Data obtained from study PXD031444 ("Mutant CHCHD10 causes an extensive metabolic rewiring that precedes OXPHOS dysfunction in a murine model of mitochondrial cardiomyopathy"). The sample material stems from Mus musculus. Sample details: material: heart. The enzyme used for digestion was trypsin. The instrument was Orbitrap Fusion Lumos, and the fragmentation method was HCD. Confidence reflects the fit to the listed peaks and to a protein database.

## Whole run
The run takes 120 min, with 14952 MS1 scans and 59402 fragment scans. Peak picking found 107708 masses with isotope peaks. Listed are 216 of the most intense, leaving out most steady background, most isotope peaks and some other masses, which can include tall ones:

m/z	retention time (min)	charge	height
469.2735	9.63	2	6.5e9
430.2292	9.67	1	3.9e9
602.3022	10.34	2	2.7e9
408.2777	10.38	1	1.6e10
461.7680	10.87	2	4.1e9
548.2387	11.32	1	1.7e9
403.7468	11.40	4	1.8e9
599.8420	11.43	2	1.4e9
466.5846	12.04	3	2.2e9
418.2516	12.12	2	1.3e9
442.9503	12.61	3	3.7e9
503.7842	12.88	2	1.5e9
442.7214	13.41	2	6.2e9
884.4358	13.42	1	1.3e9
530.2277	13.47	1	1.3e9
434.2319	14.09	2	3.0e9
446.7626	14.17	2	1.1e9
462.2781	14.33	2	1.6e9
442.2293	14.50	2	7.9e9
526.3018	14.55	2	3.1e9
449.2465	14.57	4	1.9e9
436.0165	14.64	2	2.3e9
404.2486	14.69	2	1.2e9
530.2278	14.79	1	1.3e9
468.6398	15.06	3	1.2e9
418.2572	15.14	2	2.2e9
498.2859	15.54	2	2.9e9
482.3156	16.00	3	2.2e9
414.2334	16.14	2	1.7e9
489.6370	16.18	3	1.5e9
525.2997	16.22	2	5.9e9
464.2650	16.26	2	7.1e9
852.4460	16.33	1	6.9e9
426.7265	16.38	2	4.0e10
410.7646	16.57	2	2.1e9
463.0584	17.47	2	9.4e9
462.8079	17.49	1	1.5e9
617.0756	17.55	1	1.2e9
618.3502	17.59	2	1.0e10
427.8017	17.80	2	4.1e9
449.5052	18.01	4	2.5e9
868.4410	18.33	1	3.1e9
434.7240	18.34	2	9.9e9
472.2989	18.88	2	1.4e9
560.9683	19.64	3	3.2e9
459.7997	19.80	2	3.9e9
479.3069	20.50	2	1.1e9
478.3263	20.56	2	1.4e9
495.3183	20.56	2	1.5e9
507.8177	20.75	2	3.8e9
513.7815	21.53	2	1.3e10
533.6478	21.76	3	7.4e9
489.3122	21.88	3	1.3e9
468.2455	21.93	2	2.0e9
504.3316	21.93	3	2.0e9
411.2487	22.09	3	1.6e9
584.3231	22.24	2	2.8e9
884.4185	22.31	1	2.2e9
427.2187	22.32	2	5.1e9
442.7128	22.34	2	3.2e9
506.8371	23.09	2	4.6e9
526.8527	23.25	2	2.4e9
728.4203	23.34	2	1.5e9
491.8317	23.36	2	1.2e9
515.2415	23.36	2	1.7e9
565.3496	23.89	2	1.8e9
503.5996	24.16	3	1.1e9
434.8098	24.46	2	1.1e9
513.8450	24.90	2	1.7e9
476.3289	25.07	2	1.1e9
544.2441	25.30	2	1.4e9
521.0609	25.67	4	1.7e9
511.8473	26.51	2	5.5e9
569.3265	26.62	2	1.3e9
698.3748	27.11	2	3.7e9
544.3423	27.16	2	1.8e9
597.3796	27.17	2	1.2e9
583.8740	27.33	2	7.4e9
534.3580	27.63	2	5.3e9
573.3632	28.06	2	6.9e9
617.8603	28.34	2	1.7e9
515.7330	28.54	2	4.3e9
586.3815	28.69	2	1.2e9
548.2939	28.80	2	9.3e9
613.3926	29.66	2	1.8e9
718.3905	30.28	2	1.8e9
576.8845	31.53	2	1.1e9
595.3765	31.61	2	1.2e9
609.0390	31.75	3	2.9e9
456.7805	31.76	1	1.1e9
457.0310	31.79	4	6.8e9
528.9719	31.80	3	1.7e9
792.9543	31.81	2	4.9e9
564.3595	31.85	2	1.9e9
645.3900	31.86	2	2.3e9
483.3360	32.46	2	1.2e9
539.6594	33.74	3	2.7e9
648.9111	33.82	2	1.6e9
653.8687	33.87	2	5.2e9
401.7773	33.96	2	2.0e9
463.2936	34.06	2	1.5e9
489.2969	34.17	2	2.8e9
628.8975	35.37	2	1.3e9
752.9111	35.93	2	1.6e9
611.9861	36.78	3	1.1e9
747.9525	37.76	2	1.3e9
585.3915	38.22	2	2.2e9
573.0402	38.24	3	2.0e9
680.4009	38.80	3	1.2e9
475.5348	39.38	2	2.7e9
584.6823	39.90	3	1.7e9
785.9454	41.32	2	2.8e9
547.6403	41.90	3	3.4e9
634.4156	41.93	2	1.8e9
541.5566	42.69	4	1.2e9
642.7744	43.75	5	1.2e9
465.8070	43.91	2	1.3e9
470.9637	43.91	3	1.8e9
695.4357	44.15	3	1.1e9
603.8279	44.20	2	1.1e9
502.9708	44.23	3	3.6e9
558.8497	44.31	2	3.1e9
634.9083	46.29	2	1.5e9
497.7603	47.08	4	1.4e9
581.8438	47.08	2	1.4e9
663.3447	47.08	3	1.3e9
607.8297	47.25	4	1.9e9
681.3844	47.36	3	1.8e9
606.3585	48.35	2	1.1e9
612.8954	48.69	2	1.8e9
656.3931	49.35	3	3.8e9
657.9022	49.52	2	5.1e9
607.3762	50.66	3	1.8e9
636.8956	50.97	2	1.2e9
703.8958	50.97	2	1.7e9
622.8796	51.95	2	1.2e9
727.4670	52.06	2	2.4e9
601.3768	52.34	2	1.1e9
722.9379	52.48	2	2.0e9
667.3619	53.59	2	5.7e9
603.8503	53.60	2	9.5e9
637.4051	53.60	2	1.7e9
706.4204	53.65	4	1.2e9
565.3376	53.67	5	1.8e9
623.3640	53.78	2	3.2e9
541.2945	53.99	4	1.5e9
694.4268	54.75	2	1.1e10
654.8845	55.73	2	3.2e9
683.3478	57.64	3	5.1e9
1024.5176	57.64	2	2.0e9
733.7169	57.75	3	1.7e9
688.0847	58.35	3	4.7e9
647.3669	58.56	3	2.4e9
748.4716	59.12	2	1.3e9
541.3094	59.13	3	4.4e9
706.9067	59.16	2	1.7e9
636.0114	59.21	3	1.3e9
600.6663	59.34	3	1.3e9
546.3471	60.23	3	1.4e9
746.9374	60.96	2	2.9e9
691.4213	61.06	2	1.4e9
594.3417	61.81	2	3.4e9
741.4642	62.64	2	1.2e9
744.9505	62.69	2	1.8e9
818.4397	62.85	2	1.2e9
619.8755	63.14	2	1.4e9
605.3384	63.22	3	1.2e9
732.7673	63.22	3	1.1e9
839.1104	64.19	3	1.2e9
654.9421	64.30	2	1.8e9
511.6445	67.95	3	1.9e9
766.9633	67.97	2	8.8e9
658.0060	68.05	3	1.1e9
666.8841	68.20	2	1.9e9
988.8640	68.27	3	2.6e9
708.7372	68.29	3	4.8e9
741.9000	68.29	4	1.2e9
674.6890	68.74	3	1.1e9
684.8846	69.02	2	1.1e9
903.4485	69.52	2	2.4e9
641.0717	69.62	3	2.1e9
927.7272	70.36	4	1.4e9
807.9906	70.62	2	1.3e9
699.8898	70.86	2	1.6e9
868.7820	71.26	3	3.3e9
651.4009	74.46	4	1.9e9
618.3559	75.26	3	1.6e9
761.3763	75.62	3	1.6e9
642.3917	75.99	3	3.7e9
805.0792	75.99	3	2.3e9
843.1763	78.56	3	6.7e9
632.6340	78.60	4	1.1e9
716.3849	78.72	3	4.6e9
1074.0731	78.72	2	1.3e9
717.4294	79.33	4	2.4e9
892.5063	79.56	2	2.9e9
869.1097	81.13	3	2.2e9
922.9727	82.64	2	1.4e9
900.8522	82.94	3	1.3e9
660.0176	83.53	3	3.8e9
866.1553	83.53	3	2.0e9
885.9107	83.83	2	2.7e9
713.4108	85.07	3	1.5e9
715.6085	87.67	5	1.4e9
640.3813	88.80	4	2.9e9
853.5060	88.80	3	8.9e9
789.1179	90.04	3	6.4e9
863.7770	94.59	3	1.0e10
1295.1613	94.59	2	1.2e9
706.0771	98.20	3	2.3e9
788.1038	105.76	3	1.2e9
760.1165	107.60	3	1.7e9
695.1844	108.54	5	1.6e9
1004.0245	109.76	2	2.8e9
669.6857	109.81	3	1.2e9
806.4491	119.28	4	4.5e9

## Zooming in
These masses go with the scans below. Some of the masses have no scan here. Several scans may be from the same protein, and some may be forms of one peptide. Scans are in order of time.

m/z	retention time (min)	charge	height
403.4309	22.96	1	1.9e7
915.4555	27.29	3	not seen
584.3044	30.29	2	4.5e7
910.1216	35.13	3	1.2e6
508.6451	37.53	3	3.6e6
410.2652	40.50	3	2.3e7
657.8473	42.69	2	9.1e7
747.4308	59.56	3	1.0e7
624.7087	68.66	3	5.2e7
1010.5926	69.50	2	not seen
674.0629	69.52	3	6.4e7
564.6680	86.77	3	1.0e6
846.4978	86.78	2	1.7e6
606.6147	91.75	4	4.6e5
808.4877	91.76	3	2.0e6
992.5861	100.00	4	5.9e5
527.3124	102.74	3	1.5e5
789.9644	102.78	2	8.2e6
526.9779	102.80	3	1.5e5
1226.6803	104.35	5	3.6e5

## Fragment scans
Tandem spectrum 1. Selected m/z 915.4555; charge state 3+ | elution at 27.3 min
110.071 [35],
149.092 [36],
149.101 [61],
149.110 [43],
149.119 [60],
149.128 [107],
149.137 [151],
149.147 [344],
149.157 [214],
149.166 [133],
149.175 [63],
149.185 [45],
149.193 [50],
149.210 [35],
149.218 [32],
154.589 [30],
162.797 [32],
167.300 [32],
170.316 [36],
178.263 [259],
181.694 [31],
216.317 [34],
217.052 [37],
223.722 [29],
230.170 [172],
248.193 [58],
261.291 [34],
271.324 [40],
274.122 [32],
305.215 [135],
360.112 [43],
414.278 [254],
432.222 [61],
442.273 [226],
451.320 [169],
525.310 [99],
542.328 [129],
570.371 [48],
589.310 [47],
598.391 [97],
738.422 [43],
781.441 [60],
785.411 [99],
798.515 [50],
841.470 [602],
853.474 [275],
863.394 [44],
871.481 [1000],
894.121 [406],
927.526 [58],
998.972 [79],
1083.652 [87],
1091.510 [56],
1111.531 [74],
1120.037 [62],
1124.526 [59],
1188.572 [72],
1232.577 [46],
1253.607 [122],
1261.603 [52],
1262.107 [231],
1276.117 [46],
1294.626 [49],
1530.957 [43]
Candidates: {"[TMTpro]-HM[Oxidation]VNEEDENQDRETVFK[TMTpro]": "90%"}
From: Nexilin (Nexn, Q7TPW1)
Identified fragments: y1 (451.320), y2 (598.391), y4 (798.515), y6 (1083.652), y6++ (542.328), y10++ (785.411), b1 (442.273), b2 (589.310), b2-CH4SO (525.310), b4-CH4SO (738.422), b7-CH4SO (1111.531), a1 (414.278), p-CH4SO+++ (894.121), immonium H (110.071), whole tag (305.215)

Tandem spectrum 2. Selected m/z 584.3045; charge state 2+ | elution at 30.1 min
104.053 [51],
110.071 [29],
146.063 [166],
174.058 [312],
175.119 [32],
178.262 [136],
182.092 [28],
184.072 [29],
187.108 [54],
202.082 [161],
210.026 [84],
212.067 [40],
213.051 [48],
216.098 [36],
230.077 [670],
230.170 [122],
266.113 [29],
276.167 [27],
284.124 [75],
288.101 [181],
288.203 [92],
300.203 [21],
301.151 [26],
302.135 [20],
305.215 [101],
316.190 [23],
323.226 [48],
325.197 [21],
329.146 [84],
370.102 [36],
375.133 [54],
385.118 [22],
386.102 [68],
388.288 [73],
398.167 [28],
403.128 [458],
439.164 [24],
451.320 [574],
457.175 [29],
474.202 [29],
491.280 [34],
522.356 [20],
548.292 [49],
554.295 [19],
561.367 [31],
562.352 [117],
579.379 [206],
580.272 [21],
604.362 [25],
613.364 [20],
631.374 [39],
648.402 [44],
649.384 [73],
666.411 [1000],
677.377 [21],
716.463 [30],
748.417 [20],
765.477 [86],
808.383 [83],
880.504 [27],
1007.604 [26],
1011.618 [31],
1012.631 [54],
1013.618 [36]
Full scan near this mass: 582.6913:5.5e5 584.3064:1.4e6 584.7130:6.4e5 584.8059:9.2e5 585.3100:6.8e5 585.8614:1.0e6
Candidates: {"[Acetyl]-MNDVSQK[TMTpro]": "99%"}
From: Nexilin (Nexn, Q7TPW1)
Identified fragments: y1 (451.320), y2 (579.379), y3 (666.411), y4 (765.477), y5 (880.504), b1 (174.058), b2 (288.101), b3 (403.128), y2-H2O (561.367), y2-NH3 (562.352), y3-H2O (648.402), y3-NH3 (649.384), b3-H2O (385.118), b3-NH3 (386.102), a1 (146.063), a3 (375.133), internal VS (187.108), internal ND-CO (202.082), internal SQ (216.098), internal ND (230.077), internal DVS-H2O (284.124), internal DVS (302.135), internal NDV (329.146), immonium M (104.053), whole tag (305.215)

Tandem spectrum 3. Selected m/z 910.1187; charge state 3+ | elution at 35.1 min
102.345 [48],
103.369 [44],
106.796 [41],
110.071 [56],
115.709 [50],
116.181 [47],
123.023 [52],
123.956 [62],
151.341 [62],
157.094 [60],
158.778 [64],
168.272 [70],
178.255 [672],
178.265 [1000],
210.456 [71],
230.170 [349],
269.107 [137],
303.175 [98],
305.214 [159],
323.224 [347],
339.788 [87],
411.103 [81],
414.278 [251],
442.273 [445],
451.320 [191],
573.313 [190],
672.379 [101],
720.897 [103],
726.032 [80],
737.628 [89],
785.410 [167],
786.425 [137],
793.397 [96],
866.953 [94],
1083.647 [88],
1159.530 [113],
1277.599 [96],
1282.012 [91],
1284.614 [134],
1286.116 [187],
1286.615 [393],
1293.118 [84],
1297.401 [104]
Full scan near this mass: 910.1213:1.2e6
Against scan 1, the neutral mass is about 16.01 Da lighter. Shared peaks include that scan's b1, y1, y6 and y10++. Shifted by that mass: scan 1's b2 to 573.313.
Candidates: {"[TMTpro]-HMVNEEDENQDRETVFK[TMTpro]": "99%"}
From: Nexilin (Nexn, Q7TPW1)
Identified fragments: y1 (451.320), y6 (1083.647), y9++ (720.897), y10++ (785.410), b1 (442.273), b2 (573.313), b3 (672.379), b4 (786.425), b7 (1159.530), a1 (414.278), immonium H (110.071), whole tag (305.214)

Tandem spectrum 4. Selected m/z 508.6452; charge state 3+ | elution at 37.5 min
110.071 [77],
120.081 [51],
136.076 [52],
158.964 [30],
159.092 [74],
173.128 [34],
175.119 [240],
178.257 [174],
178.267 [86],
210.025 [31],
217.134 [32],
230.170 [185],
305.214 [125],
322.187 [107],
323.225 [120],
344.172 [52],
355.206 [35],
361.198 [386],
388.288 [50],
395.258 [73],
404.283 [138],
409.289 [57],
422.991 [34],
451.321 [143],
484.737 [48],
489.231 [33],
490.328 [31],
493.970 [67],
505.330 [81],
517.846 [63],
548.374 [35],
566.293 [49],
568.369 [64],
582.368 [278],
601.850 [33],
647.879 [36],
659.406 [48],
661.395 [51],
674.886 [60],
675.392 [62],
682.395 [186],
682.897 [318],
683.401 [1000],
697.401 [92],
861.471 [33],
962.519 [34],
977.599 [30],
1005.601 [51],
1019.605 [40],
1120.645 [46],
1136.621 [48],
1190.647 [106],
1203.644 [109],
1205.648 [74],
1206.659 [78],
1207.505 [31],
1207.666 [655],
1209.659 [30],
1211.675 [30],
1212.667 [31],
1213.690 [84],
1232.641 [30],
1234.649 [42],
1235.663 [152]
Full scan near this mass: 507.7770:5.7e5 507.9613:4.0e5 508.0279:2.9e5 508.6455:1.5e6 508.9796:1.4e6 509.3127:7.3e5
Candidates: {"[TMTpro]-VTPK[TMTpro]EWR": "95%"}
From: Cytochrome c oxidase subunit 7B, mitochondrial (Cox7b, P56393)
Identified fragments: y1 (175.119), y2 (361.198), y5 (1019.605), y6 (1120.645), b1 (404.283), b2 (505.330), b4++ (517.846), b5++ (582.368), y2-NH3 (344.172), internal PK[TMTpro]E (659.406), immonium W (159.092), whole tag (305.214)

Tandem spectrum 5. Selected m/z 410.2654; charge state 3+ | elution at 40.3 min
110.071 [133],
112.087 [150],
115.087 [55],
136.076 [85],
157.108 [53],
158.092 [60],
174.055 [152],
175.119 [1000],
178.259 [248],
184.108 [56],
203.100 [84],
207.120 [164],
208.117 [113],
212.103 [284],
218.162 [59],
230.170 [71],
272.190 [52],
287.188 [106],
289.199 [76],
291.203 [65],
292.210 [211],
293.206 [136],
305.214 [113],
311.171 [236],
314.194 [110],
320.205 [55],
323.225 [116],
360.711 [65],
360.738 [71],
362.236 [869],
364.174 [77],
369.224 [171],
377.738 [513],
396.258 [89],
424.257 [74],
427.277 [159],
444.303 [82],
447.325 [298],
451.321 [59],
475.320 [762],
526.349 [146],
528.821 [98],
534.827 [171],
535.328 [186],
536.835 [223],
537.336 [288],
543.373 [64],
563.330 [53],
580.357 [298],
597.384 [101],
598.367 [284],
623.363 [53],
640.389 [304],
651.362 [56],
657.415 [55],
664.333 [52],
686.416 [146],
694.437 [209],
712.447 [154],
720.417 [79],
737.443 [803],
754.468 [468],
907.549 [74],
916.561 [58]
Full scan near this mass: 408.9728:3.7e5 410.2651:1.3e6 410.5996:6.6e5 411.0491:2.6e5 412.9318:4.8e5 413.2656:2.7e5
Candidates: {"[TMTpro]-GIPNVLRR": "99%"}
From: Cytochrome b-c1 complex subunit 8 (Uqcrq, Q9CQ69)
Identified fragments: y1 (175.119), y3 (444.303), y4 (543.373), y4++ (272.190), y5 (657.415), y6 (754.468), y6++ (377.738), b1 (362.236), b2 (475.320), b4 (686.416), y1-H2O (157.108), y1-NH3 (158.092), y2-NH3 (314.194), y3-NH3 (427.277), y4-NH3 (526.349), y5-NH3 (640.389), y6-NH3 (737.443), y6-NH3++ (369.224), a2 (447.325), internal PN-CO (184.108), internal PN (212.103), internal PNV (311.171), internal IPNV (424.257), internal PNVLR (580.357), immonium R-NH3 (112.087), whole tag (305.214)

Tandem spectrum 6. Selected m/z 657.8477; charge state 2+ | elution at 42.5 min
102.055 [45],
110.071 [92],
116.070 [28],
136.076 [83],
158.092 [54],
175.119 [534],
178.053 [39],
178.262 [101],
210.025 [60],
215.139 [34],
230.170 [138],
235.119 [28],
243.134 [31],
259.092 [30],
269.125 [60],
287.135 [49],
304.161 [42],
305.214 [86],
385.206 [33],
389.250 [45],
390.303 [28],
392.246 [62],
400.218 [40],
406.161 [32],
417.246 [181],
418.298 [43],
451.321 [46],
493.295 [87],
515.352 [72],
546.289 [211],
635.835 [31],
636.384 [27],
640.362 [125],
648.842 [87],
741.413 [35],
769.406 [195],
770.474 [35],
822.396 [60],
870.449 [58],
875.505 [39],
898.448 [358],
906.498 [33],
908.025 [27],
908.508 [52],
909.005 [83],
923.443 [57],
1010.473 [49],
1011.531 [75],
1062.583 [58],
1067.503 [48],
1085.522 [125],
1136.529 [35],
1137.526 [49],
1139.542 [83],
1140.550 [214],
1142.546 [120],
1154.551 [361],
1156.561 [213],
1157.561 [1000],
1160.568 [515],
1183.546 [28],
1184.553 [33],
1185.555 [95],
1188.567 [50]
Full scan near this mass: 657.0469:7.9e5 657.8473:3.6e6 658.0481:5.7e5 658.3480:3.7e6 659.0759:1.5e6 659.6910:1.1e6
Candidates: {"[TMTpro]-STFEELER": "99%"}
From: Nexilin (Nexn, Q7TPW1)
Identified fragments: y1 (175.119), y2 (304.161), y3 (417.246), y4 (546.289), y6 (822.396), y7 (923.443), b1 (392.246), b2 (493.295), b3 (640.362), b4 (769.406), b5 (898.448), b6 (1011.531), y1-NH3 (158.092), y2-NH3 (287.135), y3-NH3 (400.218), a4 (741.413), a5 (870.449), p-H2O++ (648.842), internal FEE (406.161), immonium E (102.055), whole tag (305.214)

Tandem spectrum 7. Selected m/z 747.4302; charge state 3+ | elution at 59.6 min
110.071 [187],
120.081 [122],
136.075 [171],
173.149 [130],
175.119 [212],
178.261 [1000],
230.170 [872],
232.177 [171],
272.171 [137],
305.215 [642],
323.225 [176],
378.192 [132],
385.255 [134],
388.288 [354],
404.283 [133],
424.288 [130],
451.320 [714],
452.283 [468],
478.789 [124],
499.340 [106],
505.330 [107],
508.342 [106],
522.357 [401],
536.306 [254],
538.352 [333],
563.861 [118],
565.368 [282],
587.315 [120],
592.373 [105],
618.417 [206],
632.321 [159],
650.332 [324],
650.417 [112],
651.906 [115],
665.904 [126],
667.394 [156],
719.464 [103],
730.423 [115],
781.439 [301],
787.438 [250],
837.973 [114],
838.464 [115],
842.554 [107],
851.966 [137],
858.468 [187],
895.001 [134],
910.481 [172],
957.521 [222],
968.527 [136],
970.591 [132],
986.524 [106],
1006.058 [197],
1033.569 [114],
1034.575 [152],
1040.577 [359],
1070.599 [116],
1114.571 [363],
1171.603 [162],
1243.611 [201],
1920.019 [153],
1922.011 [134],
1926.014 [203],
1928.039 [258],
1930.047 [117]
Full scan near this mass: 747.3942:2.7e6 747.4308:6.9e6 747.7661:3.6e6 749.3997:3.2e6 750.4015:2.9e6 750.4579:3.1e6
Candidates: {"[TMTpro]-FLK[TMTpro]EGFENESK[TMTpro]": "99%"}
From: Guanylate-binding protein 2 (Gbp2, Q9Z0E6)
Identified fragments: y1 (451.320), y2 (538.352), y3 (667.394), y4 (781.439), y5 (910.481), y7 (1114.571), y8 (1243.611), y9++ (838.464), y10++ (895.001), b1 (452.283), b2 (565.368), b3++ (499.340), b4++ (563.861), b5++ (592.373), b6++ (665.904), b7++ (730.423), b9++ (851.966), a1 (424.288), immonium F (120.081), whole tag (305.215)

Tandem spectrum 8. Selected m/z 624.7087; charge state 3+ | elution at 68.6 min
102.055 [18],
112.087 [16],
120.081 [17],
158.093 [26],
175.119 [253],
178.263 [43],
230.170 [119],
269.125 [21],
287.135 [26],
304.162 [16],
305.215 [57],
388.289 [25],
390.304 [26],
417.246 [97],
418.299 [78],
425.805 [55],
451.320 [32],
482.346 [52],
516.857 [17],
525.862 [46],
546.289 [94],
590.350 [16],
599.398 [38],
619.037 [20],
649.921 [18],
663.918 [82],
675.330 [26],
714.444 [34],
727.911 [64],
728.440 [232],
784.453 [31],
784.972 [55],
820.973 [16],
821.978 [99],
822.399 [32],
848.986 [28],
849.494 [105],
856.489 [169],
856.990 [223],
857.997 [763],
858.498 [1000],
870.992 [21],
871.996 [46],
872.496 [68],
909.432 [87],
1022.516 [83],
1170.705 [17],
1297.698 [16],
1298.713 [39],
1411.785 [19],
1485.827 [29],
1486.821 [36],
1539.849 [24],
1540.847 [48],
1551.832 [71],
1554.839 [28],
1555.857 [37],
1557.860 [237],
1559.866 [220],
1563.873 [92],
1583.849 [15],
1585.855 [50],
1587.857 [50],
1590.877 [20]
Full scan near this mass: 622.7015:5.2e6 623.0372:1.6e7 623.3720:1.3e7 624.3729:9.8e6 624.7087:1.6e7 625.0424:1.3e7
Candidates: {"[TMTpro]-LK[TMTpro]LSFEEIER": "99%"}
From: Nexilin (Nexn, Q7TPW1)
Identified fragments: y1 (175.119), y2 (304.162), y3 (417.246), y4 (546.289), y5 (675.330), y6 (822.399), y7 (909.432), y8 (1022.516), y9++ (727.911), b1 (418.299), b2++ (425.805), b3++ (482.346), b4++ (525.862), b5++ (599.398), b6++ (663.918), b7++ (728.440), b9++ (849.494), y1-NH3 (158.093), y2-NH3 (287.135), b4-H2O++ (516.857), a1 (390.304), p-NH3+++ (619.037), immonium E (102.055), immonium R-NH3 (112.087), immonium F (120.081), whole tag (305.215)

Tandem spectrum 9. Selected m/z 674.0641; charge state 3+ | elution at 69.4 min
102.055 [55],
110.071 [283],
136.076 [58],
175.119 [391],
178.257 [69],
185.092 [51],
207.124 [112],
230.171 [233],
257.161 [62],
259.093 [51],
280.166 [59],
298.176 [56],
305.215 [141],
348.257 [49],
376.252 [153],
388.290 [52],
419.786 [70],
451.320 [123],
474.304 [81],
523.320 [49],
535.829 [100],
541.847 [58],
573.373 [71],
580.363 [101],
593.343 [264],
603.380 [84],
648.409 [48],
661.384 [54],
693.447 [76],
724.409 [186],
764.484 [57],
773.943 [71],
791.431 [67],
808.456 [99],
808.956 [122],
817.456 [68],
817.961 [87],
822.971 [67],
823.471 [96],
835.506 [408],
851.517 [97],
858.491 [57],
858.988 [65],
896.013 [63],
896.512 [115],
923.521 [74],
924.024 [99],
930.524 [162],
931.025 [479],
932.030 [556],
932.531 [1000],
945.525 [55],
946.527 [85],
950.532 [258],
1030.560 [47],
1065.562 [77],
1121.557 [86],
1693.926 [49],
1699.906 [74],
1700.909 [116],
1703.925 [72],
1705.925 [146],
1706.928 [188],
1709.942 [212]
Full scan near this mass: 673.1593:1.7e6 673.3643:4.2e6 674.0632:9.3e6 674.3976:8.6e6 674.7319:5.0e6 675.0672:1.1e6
Candidates: {"[TMTpro]-AFK[TMTpro]DDYVVSLVR": "99%"}
From: Large ribosomal subunit protein mL39 (Mrpl39, Q9JKF7)
Identified fragments: y1 (175.119), y4 (474.304), y5 (573.373), y7 (835.506), y8 (950.532), y9 (1065.562), y11++ (822.971), b1 (376.252), b2 (523.320), b4++ (535.829), b5++ (593.343), b7++ (724.409), b8++ (773.943), b9++ (817.456), y2-NH3 (257.161), b9-H2O++ (808.456), a1 (348.257), immonium Y (136.076), whole tag (305.215), b9-H2O++ iso1 (808.956), b9++ iso1 (817.961), y11++ iso1 (823.471)

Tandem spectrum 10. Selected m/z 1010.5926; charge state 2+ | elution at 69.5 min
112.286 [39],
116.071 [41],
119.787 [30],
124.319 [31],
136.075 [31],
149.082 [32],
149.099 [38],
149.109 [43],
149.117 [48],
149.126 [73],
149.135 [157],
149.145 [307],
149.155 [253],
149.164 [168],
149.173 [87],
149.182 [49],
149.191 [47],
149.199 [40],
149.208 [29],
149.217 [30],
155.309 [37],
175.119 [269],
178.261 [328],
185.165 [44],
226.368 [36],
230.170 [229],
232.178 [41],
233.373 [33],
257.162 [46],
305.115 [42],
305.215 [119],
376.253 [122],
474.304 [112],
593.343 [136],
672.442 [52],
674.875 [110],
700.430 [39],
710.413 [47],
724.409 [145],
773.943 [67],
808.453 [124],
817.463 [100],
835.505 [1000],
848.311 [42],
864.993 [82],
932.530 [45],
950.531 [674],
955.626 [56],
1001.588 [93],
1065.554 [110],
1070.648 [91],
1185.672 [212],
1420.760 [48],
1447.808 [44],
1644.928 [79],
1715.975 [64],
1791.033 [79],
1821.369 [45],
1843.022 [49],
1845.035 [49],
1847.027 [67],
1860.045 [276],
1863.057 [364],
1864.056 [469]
The same neutral mass as scan 9, in a different charge state and at about the same time. Shared peaks include scan 9's b7++, b8++, b9++, y1, y4, y7, y8 and y9.
Candidates: {"[TMTpro]-AFK[TMTpro]DDYVVSLVR": "99%"}
From: Large ribosomal subunit protein mL39 (Mrpl39, Q9JKF7)
Identified fragments: y1 (175.119), y4 (474.304), y6 (672.442), y7 (835.505), y8 (950.531), y9 (1065.554), y11 (1644.928), b1 (376.253), b3 (955.626), b4 (1070.648), b5 (1185.672), b6++ (674.875), b7 (1447.808), b7++ (724.409), b8++ (773.943), b9++ (817.463), y2-NH3 (257.162), y8-H2O (932.530), b9-H2O++ (808.453), b10-H2O++ (864.993), p-H2O++ (1001.588), immonium Y (136.075), whole tag (305.215)

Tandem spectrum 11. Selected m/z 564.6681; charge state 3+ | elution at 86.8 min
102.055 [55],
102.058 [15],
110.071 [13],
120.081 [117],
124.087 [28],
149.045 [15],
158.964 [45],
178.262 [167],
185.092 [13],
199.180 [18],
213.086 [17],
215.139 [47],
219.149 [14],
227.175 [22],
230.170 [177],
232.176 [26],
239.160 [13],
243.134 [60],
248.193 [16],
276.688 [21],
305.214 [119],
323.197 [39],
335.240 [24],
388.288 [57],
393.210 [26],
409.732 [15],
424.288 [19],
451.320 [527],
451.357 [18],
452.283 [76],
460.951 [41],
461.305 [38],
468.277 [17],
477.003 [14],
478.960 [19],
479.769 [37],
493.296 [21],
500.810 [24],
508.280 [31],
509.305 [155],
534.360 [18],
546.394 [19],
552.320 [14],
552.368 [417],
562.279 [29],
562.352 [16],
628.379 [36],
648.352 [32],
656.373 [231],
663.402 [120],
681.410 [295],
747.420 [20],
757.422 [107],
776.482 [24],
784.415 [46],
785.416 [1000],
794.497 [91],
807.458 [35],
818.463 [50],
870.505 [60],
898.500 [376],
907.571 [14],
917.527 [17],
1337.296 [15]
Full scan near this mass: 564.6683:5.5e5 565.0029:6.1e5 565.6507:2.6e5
Candidates: {"[TMTpro]-FGFEIIETK[TMTpro]": "99%"}
From: N-alpha-acetyltransferase 50 (Naa50, Q6PGB6)
Identified fragments: y1 (451.320), y2 (552.368), y2++ (276.688), y3 (681.410), y4 (794.497), y5 (907.571), b1 (452.283), b2 (509.305), b3 (656.373), b4 (785.416), b5 (898.500), y2-H2O (534.360), y3-H2O (663.402), y4-H2O (776.482), a1 (424.288), a3 (628.379), a4 (757.422), a5 (870.505), internal II-CO (199.180), internal EI-CO (215.139), internal II (227.175), internal EI (243.134), immonium E (102.055), immonium F (120.081), whole tag (305.214)

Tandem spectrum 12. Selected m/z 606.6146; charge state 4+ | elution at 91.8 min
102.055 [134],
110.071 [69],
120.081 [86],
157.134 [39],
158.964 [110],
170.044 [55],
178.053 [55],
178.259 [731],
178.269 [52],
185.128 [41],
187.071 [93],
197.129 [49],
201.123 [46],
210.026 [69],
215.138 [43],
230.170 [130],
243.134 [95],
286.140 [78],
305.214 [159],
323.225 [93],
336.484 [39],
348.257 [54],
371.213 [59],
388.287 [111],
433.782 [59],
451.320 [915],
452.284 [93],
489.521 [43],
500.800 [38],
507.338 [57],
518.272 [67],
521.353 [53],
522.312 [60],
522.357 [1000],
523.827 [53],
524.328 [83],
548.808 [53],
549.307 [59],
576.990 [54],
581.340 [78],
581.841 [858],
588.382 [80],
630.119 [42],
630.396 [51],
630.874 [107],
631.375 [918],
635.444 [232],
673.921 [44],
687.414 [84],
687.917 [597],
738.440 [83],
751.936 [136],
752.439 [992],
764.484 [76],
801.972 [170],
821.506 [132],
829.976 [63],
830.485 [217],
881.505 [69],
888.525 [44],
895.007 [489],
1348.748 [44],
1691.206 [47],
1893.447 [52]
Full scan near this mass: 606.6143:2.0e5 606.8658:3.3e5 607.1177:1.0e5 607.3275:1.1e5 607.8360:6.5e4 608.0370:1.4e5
Candidates: {"[TMTpro]-FYK[TMTpro]DVLEVGELAK[TMTpro]": "99%"}
From: N-alpha-acetyltransferase 50 (Naa50, Q6PGB6)
Identified fragments: y1 (451.320), y2 (522.357), y3 (635.444), y4 (764.484), y5 (821.506), b1 (452.284), b3++ (524.328), b4++ (581.841), b5++ (631.375), b6++ (687.917), b7++ (752.439), b8++ (801.972), b9++ (830.485), b10++ (895.007), internal LA-CO (157.134), internal LA (185.128), internal GE (187.071), internal LE-CO (215.138), internal LE (243.134), internal EVG (286.140), immonium E (102.055), immonium F (120.081), whole tag (305.214)

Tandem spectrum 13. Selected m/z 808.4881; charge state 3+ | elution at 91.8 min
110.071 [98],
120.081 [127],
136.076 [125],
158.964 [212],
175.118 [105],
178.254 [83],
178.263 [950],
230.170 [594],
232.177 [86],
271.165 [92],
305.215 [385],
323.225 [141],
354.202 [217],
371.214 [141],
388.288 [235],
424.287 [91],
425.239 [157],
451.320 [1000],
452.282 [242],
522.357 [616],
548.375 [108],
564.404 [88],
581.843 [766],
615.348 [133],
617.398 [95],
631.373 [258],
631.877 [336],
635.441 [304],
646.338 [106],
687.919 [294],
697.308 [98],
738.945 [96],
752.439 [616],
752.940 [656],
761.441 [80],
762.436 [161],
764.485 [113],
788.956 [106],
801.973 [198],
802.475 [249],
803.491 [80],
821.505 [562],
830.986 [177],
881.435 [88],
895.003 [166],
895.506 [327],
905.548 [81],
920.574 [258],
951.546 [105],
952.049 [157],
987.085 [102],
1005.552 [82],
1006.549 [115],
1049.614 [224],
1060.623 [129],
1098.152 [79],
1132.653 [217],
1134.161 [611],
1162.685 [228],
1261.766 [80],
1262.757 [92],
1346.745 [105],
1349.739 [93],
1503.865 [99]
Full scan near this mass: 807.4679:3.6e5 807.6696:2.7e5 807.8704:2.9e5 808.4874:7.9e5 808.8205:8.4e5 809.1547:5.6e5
Same neutral mass as scan 12, at another charge and at about the same time. The peaks in common include scan 12's b7++, b8++, b10++, y1, y2, y3, y4 and y5.
Candidates: {"[TMTpro]-FYK[TMTpro]DVLEVGELAK[TMTpro]": "99%"}
From: N-alpha-acetyltransferase 50 (Naa50, Q6PGB6)
Identified fragments: y1 (451.320), y2 (522.357), y3 (635.441), y4 (764.485), y5 (821.505), y6 (920.574), y7 (1049.614), b1 (452.282), b2 (615.348), b4 (1162.685), b4++ (581.843), b5++ (631.373), b6++ (687.919), b7 (1503.865), b7++ (752.439), b8++ (801.973), b10++ (895.003), b11++ (951.546), y5-H2O (803.491), a1 (424.287), p-H2O+++ (802.475), immonium F (120.081), immonium Y (136.076), whole tag (305.215), b5++ iso1 (631.877), b7++ iso1 (752.940), b10++ iso1 (895.506), b11++ iso1 (952.049)

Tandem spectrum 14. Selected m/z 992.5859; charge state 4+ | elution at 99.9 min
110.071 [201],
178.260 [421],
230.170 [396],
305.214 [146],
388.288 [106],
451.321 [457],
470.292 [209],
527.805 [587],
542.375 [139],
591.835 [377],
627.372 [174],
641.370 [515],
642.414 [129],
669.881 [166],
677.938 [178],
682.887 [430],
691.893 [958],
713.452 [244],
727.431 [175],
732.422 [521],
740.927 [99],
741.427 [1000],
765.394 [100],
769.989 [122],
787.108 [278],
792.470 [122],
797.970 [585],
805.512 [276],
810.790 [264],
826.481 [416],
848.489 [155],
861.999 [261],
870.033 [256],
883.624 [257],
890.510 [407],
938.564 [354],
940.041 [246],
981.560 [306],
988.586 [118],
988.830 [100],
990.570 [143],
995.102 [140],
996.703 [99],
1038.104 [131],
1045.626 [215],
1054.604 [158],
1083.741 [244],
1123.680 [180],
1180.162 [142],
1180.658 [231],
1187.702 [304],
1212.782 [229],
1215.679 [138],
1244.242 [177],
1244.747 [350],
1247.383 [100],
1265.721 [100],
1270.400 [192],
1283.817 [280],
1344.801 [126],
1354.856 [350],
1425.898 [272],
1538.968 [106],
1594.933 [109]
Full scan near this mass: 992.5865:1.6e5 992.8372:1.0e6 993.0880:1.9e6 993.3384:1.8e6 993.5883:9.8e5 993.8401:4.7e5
Candidates: {"[TMTpro]-LGTFSK[TMTpro]PGGYYLFLQM[Oxidation]RQELEK[TMTpro]K[TMTpro] with an M+1 precursor": "40%", "[TMTpro]-LGTFSK[TMTpro]PGGYYLFLQ[Deamidated]M[Oxidation]RQELEK[TMTpro]K[TMTpro]": "10%", "something else": "50%"}
From: Guanylate-binding protein 2 (Gbp2, Q9Z0E6), if the peptide is right
Identified fragments, taking the likeliest candidate: y1 (451.321), y2 (883.624), y7 (1538.968), y7++ (769.989), y20++++ (848.489), b9++ (727.431), b11++ (890.510), b5-H2O (792.470), whole tag (305.214)

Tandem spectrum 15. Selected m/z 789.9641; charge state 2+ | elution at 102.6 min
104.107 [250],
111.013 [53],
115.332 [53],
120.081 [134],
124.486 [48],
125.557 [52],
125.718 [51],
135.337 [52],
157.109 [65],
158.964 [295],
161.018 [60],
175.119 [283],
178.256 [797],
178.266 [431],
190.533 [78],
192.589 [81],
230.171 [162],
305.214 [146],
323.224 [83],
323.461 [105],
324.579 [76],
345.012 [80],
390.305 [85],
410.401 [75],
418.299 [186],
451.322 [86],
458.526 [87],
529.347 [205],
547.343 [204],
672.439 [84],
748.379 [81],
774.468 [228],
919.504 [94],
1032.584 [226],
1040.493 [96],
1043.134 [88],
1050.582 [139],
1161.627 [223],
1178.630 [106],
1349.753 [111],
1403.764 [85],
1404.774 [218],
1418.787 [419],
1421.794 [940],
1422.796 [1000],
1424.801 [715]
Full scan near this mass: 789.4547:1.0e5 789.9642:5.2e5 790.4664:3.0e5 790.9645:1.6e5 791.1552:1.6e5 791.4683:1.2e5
Candidates: {"[TMTpro]-LEINFEQLLR": "99%"}
From: Nexilin (Nexn, Q7TPW1)
Identified fragments: y1 (175.119), y4 (529.347), y7 (919.504), y8 (1032.584), y9 (1161.627), b1 (418.299), b2 (547.343), b4 (774.468), b6 (1050.582), b7 (1178.630), y1-H2O (157.109), a1 (390.305), immonium F (120.081), whole tag (305.214)

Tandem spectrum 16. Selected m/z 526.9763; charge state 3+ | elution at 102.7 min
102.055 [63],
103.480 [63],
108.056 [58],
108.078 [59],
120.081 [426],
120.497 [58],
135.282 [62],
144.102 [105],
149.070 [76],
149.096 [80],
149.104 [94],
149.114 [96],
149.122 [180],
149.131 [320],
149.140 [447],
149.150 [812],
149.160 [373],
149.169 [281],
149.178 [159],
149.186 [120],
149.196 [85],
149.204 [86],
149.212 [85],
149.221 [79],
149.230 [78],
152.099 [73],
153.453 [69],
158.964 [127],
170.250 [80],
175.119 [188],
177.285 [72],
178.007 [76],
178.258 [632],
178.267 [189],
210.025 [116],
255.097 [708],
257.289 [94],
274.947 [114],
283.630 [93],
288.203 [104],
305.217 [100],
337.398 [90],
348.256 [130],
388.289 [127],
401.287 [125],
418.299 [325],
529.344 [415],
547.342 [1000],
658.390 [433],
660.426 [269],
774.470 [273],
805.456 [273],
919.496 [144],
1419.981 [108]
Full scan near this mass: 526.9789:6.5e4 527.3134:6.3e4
Same neutral mass as scan 15, in a different charge state and at about the same time. Recurring here: that scan's b1, b2, b4, y1, y4 and y7.
Candidates: {"[TMTpro]-LEINFEQLLR": "99%"}
From: Nexilin (Nexn, Q7TPW1)
Identified fragments: y1 (175.119), y2 (288.203), y3 (401.287), y4 (529.344), y5 (658.390), y6 (805.456), y7 (919.496), b1 (418.299), b2 (547.342), b3 (660.426), b4 (774.470), immonium E (102.055), immonium F (120.081), whole tag (305.217)

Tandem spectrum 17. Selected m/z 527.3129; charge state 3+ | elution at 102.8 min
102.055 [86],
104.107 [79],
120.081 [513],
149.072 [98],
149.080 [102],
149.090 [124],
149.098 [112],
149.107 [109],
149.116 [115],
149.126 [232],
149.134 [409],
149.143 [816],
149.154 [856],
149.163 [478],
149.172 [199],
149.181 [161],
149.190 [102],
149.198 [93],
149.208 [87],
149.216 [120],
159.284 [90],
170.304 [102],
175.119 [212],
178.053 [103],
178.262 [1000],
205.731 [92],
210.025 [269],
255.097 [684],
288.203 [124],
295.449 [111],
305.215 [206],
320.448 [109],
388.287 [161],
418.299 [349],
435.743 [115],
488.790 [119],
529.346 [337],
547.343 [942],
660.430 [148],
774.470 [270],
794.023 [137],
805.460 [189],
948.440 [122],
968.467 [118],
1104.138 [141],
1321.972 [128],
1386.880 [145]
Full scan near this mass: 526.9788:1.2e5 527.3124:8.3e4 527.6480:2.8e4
Candidates: {"[TMTpro]-LEINFEQLLR with an M+1 precursor": "99%"}
From: Nexilin (Nexn, Q7TPW1)
Identified fragments: y1 (175.119), y2 (288.203), y4 (529.346), y6 (805.460), b1 (418.299), b2 (547.343), b3 (660.430), b4 (774.470), immonium E (102.055), immonium F (120.081), whole tag (305.215)

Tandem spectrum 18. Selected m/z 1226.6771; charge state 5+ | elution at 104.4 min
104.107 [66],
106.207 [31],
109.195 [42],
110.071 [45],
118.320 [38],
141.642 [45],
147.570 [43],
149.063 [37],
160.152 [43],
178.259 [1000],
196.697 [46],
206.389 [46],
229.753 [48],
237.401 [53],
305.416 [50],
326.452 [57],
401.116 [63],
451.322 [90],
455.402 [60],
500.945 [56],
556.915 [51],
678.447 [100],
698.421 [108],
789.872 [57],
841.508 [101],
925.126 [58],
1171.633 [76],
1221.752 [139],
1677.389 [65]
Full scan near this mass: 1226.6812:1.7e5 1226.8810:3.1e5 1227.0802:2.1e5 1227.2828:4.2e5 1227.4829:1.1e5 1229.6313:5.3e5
Candidates: none found

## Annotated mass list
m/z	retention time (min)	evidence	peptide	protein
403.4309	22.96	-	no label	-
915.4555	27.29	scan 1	[TMTpro]-HM[Oxidation]VNEEDENQDRETVFK[TMTpro]	Nexn
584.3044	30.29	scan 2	[Acetyl]-MNDVSQK[TMTpro]	Nexn
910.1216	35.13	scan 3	[TMTpro]-HMVNEEDENQDRETVFK[TMTpro]	Nexn
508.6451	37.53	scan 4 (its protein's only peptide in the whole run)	[TMTpro]-VTPK[TMTpro]EWR	Cox7b (rests on one peptide)
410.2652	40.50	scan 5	[TMTpro]-GIPNVLRR	Uqcrq
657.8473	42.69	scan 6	[TMTpro]-STFEELER	Nexn
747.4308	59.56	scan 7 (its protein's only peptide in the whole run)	[TMTpro]-FLK[TMTpro]EGFENESK[TMTpro]	Gbp2 (rests on one peptide)
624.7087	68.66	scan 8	[TMTpro]-LK[TMTpro]LSFEEIER	Nexn
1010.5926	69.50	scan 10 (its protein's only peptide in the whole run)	[TMTpro]-AFK[TMTpro]DDYVVSLVR	Mrpl39 (rests on one peptide)
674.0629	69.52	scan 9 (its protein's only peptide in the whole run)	[TMTpro]-AFK[TMTpro]DDYVVSLVR	Mrpl39 (rests on one peptide)
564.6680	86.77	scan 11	[TMTpro]-FGFEIIETK[TMTpro]	Naa50
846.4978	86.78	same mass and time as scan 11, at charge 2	[TMTpro]-FGFEIIETK[TMTpro]	Naa50
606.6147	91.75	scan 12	[TMTpro]-FYK[TMTpro]DVLEVGELAK[TMTpro]	Naa50
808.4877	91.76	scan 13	[TMTpro]-FYK[TMTpro]DVLEVGELAK[TMTpro]	Naa50
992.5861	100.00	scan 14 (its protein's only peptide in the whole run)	[TMTpro]-LGTFSK[TMTpro]PGGYYLFLQM[Oxidation]RQELEK[TMTpro]K[TMTpro] with an M+1 precursor (only a guess)	Gbp2, if the peptide is right (rests on one peptide)
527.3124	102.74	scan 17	[TMTpro]-LEINFEQLLR with an M+1 precursor	Nexn
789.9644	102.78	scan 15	[TMTpro]-LEINFEQLLR	Nexn
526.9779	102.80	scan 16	[TMTpro]-LEINFEQLLR	Nexn
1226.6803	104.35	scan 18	no label	-

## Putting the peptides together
- Scans 1, 2, 3, 6, 8, 15, 16 and 17: 5 peptides of Nexilin (Nexn, Q7TPW1). These scans cover residues 1-7, 180-187, 218-234, 241-250 and 305-314 of its 607 residues.
- Scans 11, 12 and 13: 2 peptides of N-alpha-acetyltransferase 50 (Naa50, Q6PGB6). These scans cover residues 35-47 and 127-135 of its 169 residues.